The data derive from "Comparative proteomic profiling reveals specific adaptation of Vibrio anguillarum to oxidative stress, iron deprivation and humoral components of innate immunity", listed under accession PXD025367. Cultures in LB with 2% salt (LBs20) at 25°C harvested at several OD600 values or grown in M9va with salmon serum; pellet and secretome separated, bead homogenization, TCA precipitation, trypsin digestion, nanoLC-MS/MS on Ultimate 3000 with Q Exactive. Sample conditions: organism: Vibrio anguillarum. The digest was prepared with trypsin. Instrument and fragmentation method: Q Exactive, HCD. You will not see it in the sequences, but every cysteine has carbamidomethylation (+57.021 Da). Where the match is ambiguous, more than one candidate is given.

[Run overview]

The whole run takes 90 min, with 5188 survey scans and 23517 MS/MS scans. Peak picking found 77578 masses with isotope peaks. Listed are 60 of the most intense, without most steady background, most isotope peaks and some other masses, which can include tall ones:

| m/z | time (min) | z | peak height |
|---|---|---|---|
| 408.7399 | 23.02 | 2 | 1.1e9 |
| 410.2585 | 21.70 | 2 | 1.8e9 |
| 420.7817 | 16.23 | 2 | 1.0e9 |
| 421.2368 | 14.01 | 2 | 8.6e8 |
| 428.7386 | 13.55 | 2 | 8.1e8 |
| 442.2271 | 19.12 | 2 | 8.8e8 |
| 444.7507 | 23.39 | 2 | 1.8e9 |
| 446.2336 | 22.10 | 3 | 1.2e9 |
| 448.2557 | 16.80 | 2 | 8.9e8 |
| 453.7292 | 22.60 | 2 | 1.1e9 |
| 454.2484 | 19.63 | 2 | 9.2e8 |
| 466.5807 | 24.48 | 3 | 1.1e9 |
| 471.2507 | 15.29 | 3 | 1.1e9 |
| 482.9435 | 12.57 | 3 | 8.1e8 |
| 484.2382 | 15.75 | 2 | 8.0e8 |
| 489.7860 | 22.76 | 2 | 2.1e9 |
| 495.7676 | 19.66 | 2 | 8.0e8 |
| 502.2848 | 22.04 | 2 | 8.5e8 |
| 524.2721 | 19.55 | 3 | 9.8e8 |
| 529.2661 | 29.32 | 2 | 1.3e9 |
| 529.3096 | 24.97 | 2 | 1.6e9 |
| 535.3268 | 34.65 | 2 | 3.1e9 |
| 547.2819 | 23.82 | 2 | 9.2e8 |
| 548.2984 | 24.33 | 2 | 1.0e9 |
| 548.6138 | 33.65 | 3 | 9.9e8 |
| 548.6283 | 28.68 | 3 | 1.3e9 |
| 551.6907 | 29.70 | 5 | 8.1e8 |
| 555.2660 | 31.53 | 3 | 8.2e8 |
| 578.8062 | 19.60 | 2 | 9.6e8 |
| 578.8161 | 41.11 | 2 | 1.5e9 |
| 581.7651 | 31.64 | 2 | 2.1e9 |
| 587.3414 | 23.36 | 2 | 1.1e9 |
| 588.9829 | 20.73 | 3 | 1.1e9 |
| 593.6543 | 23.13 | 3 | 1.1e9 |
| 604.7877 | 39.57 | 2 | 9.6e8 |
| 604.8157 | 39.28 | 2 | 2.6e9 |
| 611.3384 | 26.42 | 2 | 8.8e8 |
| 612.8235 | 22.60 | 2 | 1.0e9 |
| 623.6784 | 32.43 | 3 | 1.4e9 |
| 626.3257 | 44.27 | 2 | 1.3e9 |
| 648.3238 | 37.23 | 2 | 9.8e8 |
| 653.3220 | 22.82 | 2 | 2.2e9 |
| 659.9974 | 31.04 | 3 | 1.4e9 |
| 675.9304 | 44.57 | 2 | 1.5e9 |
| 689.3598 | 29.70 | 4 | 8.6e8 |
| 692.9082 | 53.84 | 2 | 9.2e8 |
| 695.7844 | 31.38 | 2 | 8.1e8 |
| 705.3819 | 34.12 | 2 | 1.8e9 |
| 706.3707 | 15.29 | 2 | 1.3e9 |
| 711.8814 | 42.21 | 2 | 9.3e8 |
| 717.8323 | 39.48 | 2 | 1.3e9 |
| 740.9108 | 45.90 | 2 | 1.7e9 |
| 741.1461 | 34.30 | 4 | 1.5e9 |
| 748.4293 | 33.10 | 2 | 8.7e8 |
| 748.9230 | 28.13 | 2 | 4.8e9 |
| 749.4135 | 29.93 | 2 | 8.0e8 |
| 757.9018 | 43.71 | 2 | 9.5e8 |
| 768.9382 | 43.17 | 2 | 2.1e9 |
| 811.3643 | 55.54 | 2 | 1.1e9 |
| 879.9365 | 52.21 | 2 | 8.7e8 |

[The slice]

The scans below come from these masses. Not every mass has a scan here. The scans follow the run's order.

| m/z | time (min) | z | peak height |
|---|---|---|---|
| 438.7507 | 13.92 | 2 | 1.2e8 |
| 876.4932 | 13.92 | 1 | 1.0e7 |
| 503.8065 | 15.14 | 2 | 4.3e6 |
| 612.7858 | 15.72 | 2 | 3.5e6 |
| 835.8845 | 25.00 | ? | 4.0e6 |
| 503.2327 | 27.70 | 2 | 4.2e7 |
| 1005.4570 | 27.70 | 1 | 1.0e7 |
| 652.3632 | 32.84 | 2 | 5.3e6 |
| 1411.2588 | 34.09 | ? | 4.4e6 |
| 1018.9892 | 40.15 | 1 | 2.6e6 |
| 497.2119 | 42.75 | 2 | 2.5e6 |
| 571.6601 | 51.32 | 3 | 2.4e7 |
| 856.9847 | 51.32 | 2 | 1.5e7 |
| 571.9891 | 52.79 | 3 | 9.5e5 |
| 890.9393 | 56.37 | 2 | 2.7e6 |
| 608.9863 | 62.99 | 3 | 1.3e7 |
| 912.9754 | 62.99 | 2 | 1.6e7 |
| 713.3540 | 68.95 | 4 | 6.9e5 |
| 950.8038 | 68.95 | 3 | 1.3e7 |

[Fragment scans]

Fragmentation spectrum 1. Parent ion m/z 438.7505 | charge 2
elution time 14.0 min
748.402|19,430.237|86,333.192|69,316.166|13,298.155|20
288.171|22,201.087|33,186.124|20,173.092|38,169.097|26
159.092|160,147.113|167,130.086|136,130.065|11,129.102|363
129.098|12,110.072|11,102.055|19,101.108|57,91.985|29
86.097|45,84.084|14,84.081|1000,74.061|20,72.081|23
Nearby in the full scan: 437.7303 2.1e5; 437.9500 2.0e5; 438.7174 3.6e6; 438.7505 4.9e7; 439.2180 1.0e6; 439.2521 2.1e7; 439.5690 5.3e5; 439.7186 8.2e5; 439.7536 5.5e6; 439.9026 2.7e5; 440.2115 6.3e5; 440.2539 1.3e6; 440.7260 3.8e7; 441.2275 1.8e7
Top candidate: KGSGLTWK
ID confidence: almost certain, 99%
Assigned peaks:
* 147.113 = y1
* 333.192 = y2
* 748.402 = y7
* 186.124 = b2
* 129.102 = y1-H2O
* 130.086 = y1-NH3
* 316.166 = y2-NH3
* 169.097 = b2-NH3
* 101.108 = a1
* 430.237 = prec-NH3^2
* 74.061 = imm. T
* 84.081 = imm. K-NH3
* 86.097 = imm. L/I
* 159.092 = imm. W

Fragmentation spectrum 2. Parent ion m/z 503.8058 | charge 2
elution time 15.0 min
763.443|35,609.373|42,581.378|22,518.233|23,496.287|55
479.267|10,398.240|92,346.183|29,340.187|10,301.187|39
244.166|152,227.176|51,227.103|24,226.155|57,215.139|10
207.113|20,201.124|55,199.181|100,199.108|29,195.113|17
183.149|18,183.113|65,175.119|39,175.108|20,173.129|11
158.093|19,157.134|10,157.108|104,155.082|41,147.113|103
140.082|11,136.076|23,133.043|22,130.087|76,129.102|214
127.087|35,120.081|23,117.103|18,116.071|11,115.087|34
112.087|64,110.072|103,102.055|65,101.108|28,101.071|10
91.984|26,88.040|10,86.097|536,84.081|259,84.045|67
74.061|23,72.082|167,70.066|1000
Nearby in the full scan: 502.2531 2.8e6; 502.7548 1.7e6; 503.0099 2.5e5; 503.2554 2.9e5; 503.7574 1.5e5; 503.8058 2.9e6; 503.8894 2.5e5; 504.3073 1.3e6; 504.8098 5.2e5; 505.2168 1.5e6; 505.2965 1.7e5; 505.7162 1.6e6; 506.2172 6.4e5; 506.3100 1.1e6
Top candidate: RPIEIPGPK
ID confidence: almost certain, 99%
Assigned peaks:
* 147.113 = y1
* 244.166 = y2
* 301.187 = y3
* 398.240 = y4
* 496.287 = b4
* 609.373 = b5
* 763.443 = b7
* 129.102 = y1-H2O
* 130.087 = y1-NH3
* 226.155 = y2-H2O
* 581.378 = a5
* 127.087 = internal-PG-CO
* 155.082 = internal-PG
* 340.187 = internal-PIE
* 70.066 = imm. P
* 84.045 = imm. E-H2O
* 84.081 = imm. K-NH3
* 86.097 = imm. L/I
* 101.108 = imm. K
* 102.055 = imm. E
* 112.087 = imm. R-NH3

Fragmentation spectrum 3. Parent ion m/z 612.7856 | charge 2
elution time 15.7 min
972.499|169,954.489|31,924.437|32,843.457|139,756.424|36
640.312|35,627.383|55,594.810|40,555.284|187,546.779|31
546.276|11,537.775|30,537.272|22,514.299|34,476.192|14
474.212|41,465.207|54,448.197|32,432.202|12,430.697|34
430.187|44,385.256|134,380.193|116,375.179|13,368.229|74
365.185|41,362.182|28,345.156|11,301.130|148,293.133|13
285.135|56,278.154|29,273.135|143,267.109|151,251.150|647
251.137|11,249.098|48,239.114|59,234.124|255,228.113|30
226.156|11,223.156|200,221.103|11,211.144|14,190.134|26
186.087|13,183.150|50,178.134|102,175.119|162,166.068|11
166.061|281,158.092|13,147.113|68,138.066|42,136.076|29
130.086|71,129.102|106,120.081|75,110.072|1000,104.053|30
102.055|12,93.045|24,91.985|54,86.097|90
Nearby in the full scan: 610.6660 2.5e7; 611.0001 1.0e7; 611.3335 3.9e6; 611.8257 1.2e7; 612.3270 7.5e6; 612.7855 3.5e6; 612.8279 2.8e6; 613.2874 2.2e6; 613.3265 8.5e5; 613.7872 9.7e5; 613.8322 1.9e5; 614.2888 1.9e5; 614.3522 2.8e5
Top candidate: HYFHFQSMK
ID confidence: more likely than not, 80%
Assigned peaks:
* 147.113 = y1
* 278.154 = y2
* 365.185 = y3
* 640.312 = y5
* 924.437 = y7
* 301.130 = b2
* 448.197 = b3
* 293.133 = b4^2
* 430.697 = b6^2
* 474.212 = b7^2
* 129.102 = y1-H2O
* 130.086 = y1-NH3
* 430.187 = b3-H2O
* 465.207 = b7-H2O^2
* 273.135 = a2
* 432.202 = internal-FHF
* 104.053 = imm. M
* 110.072 = imm. H
* 120.081 = imm. F
* 136.076 = imm. Y

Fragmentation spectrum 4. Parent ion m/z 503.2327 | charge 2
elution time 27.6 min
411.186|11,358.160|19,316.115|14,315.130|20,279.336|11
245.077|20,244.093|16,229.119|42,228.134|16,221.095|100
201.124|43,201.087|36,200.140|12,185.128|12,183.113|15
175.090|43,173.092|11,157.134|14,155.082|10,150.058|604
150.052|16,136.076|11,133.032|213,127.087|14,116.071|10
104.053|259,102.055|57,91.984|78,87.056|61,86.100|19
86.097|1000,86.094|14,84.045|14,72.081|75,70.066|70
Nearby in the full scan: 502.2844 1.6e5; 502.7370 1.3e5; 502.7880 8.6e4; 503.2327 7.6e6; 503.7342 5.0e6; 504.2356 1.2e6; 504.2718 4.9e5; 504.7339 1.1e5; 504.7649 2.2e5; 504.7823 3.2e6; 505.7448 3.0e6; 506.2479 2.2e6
Top candidate: LDEAENLAM
ID confidence: highly likely, 90%
Assigned peaks:
* 150.058 = y1
* 221.095 = y2
* 229.119 = b2
* 358.160 = b3
* 411.186 = b4-H2O
* 201.124 = a2
* 157.134 = internal-LA-CO
* 173.092 = internal-EA-CO
* 185.128 = internal-LA
* 200.140 = internal-NL-CO
* 201.087 = internal-EA
* 228.134 = internal-NL
* 244.093 = internal-EN
* 245.077 = internal-DE
* 315.130 = internal-AEN
* 316.115 = internal-DEA
* 84.045 = imm. E-H2O
* 86.097 = imm. L/I
* 87.056 = imm. N
* 102.055 = imm. E
* 104.053 = imm. M

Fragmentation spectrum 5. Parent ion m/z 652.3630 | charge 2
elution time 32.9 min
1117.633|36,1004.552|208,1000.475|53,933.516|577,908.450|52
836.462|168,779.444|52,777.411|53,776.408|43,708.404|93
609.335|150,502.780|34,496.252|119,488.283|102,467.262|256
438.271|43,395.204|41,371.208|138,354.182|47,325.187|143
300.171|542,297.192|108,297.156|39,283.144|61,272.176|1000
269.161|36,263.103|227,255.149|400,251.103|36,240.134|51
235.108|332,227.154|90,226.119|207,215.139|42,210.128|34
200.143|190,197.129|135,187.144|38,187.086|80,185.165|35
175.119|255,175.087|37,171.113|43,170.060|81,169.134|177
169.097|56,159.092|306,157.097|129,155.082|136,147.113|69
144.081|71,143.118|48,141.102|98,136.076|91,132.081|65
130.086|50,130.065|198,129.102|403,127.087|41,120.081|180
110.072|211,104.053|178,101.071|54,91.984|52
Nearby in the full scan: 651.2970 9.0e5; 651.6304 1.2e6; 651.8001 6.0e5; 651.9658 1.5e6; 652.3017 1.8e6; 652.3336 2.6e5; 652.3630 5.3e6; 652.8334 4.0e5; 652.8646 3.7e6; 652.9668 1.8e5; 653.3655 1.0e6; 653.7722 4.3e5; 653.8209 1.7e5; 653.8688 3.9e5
Top candidate: WLAPGAVITGYR
ID confidence: almost certain, 99%
Assigned peaks:
* 175.119 = y1
* 395.204 = y3
* 496.252 = y4
* 609.335 = y5
* 708.404 = y6
* 779.444 = y7
* 836.462 = y8
* 933.516 = y9
* 467.262 = y9^2
* 1004.552 = y10
* 502.780 = y10^2
* 1117.633 = y11
* 300.171 = b2
* 371.208 = b3
* 272.176 = a2
* 127.087 = internal-PG-CO
* 141.102 = internal-AP-CO
* 143.118 = internal-AV-CO
* 155.082 = internal-PG
* 169.097 = internal-AP
* 171.113 = internal-AV
* 187.144 = internal-IT-CO
* 197.129 = internal-IT-H2O
* 215.139 = internal-IT
* 226.119 = internal-APG
* 297.156 = internal-APGA
* 325.187 = internal-PGAV
* 438.271 = internal-PGAVI
* 136.076 = imm. Y
* 159.092 = imm. W

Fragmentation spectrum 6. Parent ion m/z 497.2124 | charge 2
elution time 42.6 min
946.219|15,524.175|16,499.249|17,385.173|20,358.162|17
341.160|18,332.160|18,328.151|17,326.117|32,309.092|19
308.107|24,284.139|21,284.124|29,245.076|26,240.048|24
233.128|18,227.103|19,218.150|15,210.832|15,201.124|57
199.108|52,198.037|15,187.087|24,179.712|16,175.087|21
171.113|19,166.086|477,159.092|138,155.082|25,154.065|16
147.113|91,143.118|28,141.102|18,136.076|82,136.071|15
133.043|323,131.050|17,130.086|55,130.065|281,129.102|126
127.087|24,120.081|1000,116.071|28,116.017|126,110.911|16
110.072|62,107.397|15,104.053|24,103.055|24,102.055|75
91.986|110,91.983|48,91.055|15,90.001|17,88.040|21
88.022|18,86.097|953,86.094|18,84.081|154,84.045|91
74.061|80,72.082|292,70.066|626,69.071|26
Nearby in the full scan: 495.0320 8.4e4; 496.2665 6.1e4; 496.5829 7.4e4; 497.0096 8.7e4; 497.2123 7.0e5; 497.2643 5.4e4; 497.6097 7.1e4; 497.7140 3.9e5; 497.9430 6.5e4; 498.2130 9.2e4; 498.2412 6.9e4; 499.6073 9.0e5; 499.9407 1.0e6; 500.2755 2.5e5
Top candidate: TPEGPWCF
ID confidence: more likely than not, 70%
Assigned peaks:
* 166.086 = y1
* 326.117 = y2
* 199.108 = b2
* 328.151 = b3
* 385.173 = b4
* 308.107 = y2-H2O
* 74.061 = a1
* 171.113 = a2
* 127.087 = internal-GP-CO
* 155.082 = internal-GP
* 227.103 = internal-PE
* 284.124 = internal-PEG
* 284.139 = internal-PW
* 341.160 = internal-GPW
* 70.066 = imm. P
* 84.045 = imm. E-H2O
* 102.055 = imm. E
* 120.081 = imm. F
* 133.043 = imm. C(cam)
* 159.092 = imm. W

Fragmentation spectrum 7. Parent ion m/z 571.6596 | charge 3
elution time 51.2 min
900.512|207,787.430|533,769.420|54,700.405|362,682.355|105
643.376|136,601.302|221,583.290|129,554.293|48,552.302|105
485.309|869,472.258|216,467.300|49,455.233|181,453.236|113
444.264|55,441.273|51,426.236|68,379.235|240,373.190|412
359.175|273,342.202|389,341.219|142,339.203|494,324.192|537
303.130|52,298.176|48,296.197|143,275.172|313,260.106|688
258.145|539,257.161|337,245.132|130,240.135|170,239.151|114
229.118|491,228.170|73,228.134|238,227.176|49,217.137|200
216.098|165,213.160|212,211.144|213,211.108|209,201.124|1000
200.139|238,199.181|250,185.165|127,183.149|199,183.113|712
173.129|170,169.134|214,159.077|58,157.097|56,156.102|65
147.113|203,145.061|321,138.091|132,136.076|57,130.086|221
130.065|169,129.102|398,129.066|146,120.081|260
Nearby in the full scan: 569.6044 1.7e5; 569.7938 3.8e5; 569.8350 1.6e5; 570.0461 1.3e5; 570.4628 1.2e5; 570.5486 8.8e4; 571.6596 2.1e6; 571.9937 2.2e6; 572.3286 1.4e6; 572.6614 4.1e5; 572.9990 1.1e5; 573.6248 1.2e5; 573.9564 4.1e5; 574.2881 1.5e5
Top candidate: EVLMQVILSGASPLQK
ID confidence: about even, 50%
Other contenders: EVLMQVLLSGASPLQK (about even, 50%)
Assigned peaks for the leading candidate:
* 147.113 = y1
* 275.172 = y2
* 138.091 = y2^2
* 485.309 = y4
* 643.376 = y6
* 700.405 = y7
* 787.430 = y8
* 900.512 = y9
* 229.118 = b2
* 342.202 = b3
* 601.302 = b5
* 129.102 = y1-H2O
* 130.086 = y1-NH3
* 257.161 = y2-H2O
* 258.145 = y2-NH3
* 467.300 = y4-H2O
* 769.420 = y8-H2O
* 211.108 = b2-H2O
* 324.192 = b3-H2O
* 455.233 = b4-H2O
* 583.290 = b5-H2O
* 682.355 = b6-H2O
* 201.124 = a2
* 129.066 = internal-GA
* 145.061 = internal-SG
* 159.077 = internal-AS
* 183.149 = internal-PL-CO
* 185.165 = internal-VL-CO
* 199.181 = internal-IL-CO
* 200.139 = internal-QV-CO
* 211.144 = internal-PL
* 213.160 = internal-VL
* 216.098 = internal-SGA
* 217.137 = internal-LM-CO
* 227.176 = internal-IL
* 228.134 = internal-QV
* 245.132 = internal-LM
* 260.106 = internal-MQ
* 298.176 = internal-SPL
* 303.130 = internal-SGAS
* 339.203 = internal-PLQ
* 341.219 = internal-QVI
* 359.175 = internal-MQV
* 373.190 = internal-LMQ
* 426.236 = internal-SPLQ
* 472.258 = internal-VLMQ

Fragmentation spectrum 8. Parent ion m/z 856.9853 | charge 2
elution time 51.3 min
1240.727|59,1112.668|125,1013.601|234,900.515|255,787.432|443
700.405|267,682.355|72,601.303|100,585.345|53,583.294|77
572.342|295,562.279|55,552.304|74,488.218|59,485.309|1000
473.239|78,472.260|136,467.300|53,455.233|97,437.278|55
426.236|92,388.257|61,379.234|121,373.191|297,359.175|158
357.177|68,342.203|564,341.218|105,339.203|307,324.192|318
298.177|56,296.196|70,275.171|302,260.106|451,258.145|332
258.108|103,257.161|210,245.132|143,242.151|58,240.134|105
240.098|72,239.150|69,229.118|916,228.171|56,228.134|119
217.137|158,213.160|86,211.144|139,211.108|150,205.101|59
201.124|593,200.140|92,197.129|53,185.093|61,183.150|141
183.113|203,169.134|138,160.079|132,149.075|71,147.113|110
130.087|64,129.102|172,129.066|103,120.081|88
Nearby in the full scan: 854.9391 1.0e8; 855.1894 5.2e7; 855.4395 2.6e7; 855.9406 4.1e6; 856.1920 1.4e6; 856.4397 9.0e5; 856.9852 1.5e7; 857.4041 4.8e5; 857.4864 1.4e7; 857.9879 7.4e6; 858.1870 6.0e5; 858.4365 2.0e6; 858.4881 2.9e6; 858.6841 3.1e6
Top candidate: EVLMQVILSGASPLQK
ID confidence: about even, 50%
Other contenders: EVLMQVLLSGASPLQK (about even, 50%)
Assigned peaks for the leading candidate:
* 147.113 = y1
* 275.171 = y2
* 388.257 = y3
* 485.309 = y4
* 572.342 = y5
* 700.405 = y7
* 787.432 = y8
* 900.515 = y9
* 1013.601 = y10
* 1112.668 = y11
* 1240.727 = y12
* 229.118 = b2
* 342.203 = b3
* 473.239 = b4
* 601.303 = b5
* 129.102 = y1-H2O
* 130.087 = y1-NH3
* 257.161 = y2-H2O
* 258.145 = y2-NH3
* 467.300 = y4-H2O
* 211.108 = b2-H2O
* 324.192 = b3-H2O
* 455.233 = b4-H2O
* 583.294 = b5-H2O
* 682.355 = b6-H2O
* 201.124 = a2
* 129.066 = internal-GA
* 183.150 = internal-PL-CO
* 185.093 = internal-SP
* 200.140 = internal-QV-CO
* 211.144 = internal-PL
* 213.160 = internal-VL
* 217.137 = internal-LM-CO
* 228.134 = internal-QV
* 242.151 = internal-LQ
* 245.132 = internal-LM
* 260.106 = internal-MQ
* 298.177 = internal-SPL
* 339.203 = internal-PLQ
* 341.218 = internal-QVI
* 359.175 = internal-MQV
* 373.191 = internal-LMQ
* 426.236 = internal-SPLQ
* 472.260 = internal-VLMQ

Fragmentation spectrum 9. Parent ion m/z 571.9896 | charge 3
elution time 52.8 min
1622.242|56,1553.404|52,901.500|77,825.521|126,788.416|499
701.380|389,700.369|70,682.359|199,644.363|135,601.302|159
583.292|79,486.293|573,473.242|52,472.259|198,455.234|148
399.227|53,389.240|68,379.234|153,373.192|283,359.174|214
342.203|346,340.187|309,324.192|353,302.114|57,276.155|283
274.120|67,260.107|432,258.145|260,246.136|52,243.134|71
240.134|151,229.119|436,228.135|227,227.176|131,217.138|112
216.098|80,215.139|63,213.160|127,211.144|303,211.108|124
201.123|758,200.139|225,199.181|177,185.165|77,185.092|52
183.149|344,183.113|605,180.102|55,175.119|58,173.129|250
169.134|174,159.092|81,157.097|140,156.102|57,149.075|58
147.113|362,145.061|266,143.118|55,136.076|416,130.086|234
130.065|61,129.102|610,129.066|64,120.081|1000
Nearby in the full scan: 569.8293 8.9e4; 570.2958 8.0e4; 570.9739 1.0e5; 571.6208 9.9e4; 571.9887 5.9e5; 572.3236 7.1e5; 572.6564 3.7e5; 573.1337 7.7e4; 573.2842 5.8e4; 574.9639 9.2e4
Top candidate: EVLMQVILSGASPLQ[+0.9840]K
ID confidence: about even, 50%
Other contenders: EVLMQVLLSGASPLQ[+0.9840]K (about even, 50%)
Assigned peaks for the leading candidate:
* 147.113 = y1
* 276.155 = y2
* 389.240 = y3
* 486.293 = y4
* 644.363 = y6
* 701.380 = y7
* 788.416 = y8
* 901.500 = y9
* 229.119 = b2
* 342.203 = b3
* 473.242 = b4
* 601.302 = b5
* 700.369 = b6
* 129.102 = y1-H2O
* 130.086 = y1-NH3
* 258.145 = y2-H2O
* 211.108 = b2-H2O
* 324.192 = b3-H2O
* 455.234 = b4-H2O
* 583.292 = b5-H2O
* 682.359 = b6-H2O
* 201.123 = a2
* 216.098 = internal-SGA
* 340.187 = internal-PLQ[+0.9840]
* 359.174 = internal-MQV
* 373.192 = internal-LMQ
* 472.259 = internal-VLMQ

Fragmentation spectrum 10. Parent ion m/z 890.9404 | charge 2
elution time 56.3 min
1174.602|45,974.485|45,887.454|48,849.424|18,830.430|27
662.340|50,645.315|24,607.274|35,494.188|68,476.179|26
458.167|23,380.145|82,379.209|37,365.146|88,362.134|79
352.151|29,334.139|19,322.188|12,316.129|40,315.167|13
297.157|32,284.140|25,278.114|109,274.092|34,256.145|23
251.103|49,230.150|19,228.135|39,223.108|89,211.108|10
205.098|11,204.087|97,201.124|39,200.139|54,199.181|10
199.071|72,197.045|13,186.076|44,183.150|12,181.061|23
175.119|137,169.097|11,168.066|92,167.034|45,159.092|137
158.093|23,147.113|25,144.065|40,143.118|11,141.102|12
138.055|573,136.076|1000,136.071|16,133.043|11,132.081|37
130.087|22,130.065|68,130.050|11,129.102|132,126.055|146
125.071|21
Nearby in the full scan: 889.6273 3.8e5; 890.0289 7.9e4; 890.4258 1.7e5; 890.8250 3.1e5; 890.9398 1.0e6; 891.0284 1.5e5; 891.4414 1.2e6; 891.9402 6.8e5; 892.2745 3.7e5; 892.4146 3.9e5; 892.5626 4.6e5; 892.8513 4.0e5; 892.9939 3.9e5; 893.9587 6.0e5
Top candidate: [+42.0106]-SSYNISLSGPAPWGFR
ID confidence: almost certain, 99%
Assigned peaks:
* 175.119 = y1
* 322.188 = y2
* 379.209 = y3
* 662.340 = y5
* 830.430 = y7
* 887.454 = y8
* 974.485 = y9
* 1174.602 = y11
* 130.050 = b1
* 380.145 = b3
* 494.188 = b4
* 607.274 = b5
* 158.093 = y1-NH3
* 645.315 = y5-NH3
* 199.071 = b2-H2O
* 362.134 = b3-H2O
* 476.179 = b4-H2O
* 352.151 = a3
* 141.102 = internal-PA-CO
* 169.097 = internal-PA
* 200.139 = internal-NI-CO
* 201.124 = internal-IS
* 205.098 = internal-GF
* 223.108 = internal-SY-CO
* 228.135 = internal-NI
* 251.103 = internal-SY
* 256.145 = internal-PW-CO
* 278.114 = internal-YN
* 284.140 = internal-PW
* 297.157 = internal-NIS-H2O
* 315.167 = internal-NIS
* 365.146 = internal-SYN
* 136.076 = imm. Y
* 159.092 = imm. W

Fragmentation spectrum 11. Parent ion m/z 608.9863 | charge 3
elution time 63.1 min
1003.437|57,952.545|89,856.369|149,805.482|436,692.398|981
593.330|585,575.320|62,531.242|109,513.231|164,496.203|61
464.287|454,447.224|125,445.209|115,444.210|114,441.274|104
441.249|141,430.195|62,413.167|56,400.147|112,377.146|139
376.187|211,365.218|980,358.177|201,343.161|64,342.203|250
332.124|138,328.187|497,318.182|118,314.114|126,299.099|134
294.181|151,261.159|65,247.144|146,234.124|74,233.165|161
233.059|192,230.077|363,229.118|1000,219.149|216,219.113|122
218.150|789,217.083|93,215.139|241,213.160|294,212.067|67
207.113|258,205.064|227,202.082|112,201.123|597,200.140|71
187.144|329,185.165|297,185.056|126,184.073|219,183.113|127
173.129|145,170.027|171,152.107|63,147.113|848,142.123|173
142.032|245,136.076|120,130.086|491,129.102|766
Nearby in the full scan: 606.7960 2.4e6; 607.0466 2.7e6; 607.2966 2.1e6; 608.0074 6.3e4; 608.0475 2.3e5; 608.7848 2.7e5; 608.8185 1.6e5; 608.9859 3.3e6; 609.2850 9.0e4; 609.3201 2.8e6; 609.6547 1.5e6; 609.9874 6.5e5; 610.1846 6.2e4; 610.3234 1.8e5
Top candidate: LTDNSLDNFLVEVFAK
ID confidence: almost certain, 99%
Assigned peaks:
* 147.113 = y1
* 218.150 = y2
* 365.218 = y3
* 183.113 = y3^2
* 464.287 = y4
* 593.330 = y5
* 692.398 = y6
* 805.482 = y7
* 952.545 = y8
* 215.139 = b2
* 444.210 = b4
* 531.242 = b5
* 129.102 = y1-H2O
* 130.086 = y1-NH3
* 200.140 = y2-H2O
* 201.123 = y2-NH3
* 575.320 = y5-H2O
* 513.231 = b5-H2O
* 856.369 = b8-NH3
* 1003.437 = b9-NH3
* 187.144 = a2
* 184.073 = internal-NS-H2O
* 185.165 = internal-LV-CO
* 202.082 = internal-NS
* 213.160 = internal-LV
* 217.083 = internal-TD
* 219.113 = internal-FA
* 219.149 = internal-VF-CO
* 229.118 = internal-LD
* 230.077 = internal-DN
* 233.165 = internal-FL-CO
* 247.144 = internal-VF
* 261.159 = internal-FL
* 318.182 = internal-VFA
* 328.187 = internal-VEV
* 342.203 = internal-LVE
* 343.161 = internal-LDN
* 358.177 = internal-EVF-H2O
* 376.187 = internal-EVF
* 377.146 = internal-DNF
* 430.195 = internal-DNSL
* 441.274 = internal-LVEV
* 447.224 = internal-EVFA

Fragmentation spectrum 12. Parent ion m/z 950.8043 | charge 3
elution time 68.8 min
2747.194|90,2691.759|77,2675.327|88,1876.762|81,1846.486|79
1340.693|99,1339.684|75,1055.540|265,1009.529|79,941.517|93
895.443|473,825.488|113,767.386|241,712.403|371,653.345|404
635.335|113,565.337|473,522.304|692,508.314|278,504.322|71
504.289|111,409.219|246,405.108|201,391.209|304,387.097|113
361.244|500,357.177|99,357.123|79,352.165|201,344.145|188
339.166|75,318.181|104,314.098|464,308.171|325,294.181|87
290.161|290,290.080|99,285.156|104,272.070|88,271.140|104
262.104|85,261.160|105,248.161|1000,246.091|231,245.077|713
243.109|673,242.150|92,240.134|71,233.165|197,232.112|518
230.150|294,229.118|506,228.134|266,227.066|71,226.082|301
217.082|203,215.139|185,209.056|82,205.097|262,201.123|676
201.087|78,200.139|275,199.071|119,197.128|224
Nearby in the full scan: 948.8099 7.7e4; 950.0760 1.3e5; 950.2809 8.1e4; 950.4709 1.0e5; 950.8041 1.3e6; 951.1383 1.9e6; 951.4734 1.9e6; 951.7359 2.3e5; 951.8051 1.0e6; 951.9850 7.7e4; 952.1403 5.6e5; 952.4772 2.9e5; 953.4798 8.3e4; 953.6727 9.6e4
Top candidate: HGITIMNQIDECVGNLDDLFGFLTK
ID confidence: almost certain, 99%
Assigned peaks:
* 248.161 = y2
* 361.244 = y3
* 508.314 = y4
* 565.337 = y5
* 712.403 = y6
* 825.488 = y7
* 1055.540 = y9
* 1339.684 = y12
* 308.171 = b3
* 409.219 = b4
* 522.304 = b5
* 653.345 = b6
* 767.386 = b7
* 895.443 = b8
* 230.150 = y2-H2O
* 290.161 = b3-H2O
* 391.209 = b4-H2O
* 504.289 = b5-H2O
* 635.335 = b6-H2O
* 197.128 = internal-IT-H2O
* 200.139 = internal-NL-CO
* 201.123 = internal-ID-CO
* 205.097 = internal-FG
* 215.139 = internal-IT
* 217.082 = internal-DE-CO
* 227.066 = internal-DE-H2O
* 228.134 = internal-NL
* 229.118 = internal-ID
* 233.165 = internal-LF-CO
* 242.150 = internal-QI
* 243.109 = internal-NQ
* 245.077 = internal-DE
* 246.091 = internal-MN
* 261.160 = internal-LF
* 271.140 = internal-VGN
* 272.070 = internal-EC-H2O
* 285.156 = internal-GNL
* 290.080 = internal-EC
* 318.181 = internal-LFG
* 344.145 = internal-LDD
* 352.165 = internal-FGF
* 357.177 = internal-QID
* 387.097 = internal-DEC-H2O
* 405.108 = internal-DEC
* 1340.693 = y12 13C

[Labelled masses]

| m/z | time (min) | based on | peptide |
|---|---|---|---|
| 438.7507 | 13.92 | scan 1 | KGSGLTWK |
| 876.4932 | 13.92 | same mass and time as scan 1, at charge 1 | KGSGLTWK |
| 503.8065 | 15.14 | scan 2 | RPIEIPGPK |
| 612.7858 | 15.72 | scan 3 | HYFHFQSMK (uncertain) |
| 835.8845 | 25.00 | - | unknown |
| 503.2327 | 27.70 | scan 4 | LDEAENLAM |
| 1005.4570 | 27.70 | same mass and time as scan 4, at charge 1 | LDEAENLAM |
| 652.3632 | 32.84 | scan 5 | WLAPGAVITGYR |
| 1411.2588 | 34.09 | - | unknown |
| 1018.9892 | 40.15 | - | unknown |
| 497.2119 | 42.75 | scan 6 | TPEGPWCF (uncertain) |
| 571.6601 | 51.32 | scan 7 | EVLMQVILSGASPLQK (I or L uncertain) |
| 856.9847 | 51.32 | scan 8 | EVLMQVILSGASPLQK (I or L uncertain) |
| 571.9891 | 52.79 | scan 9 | EVLMQVILSGASPLQ[+0.9840]K (I or L uncertain) |
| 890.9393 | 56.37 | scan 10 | [+42.0106]-SSYNISLSGPAPWGFR |
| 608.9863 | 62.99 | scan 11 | LTDNSLDNFLVEVFAK |
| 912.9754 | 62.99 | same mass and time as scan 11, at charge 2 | LTDNSLDNFLVEVFAK |
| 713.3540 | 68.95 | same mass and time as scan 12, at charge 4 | HGITIMNQIDECVGNLDDLFGFLTK |
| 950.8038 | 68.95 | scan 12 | HGITIMNQIDECVGNLDDLFGFLTK |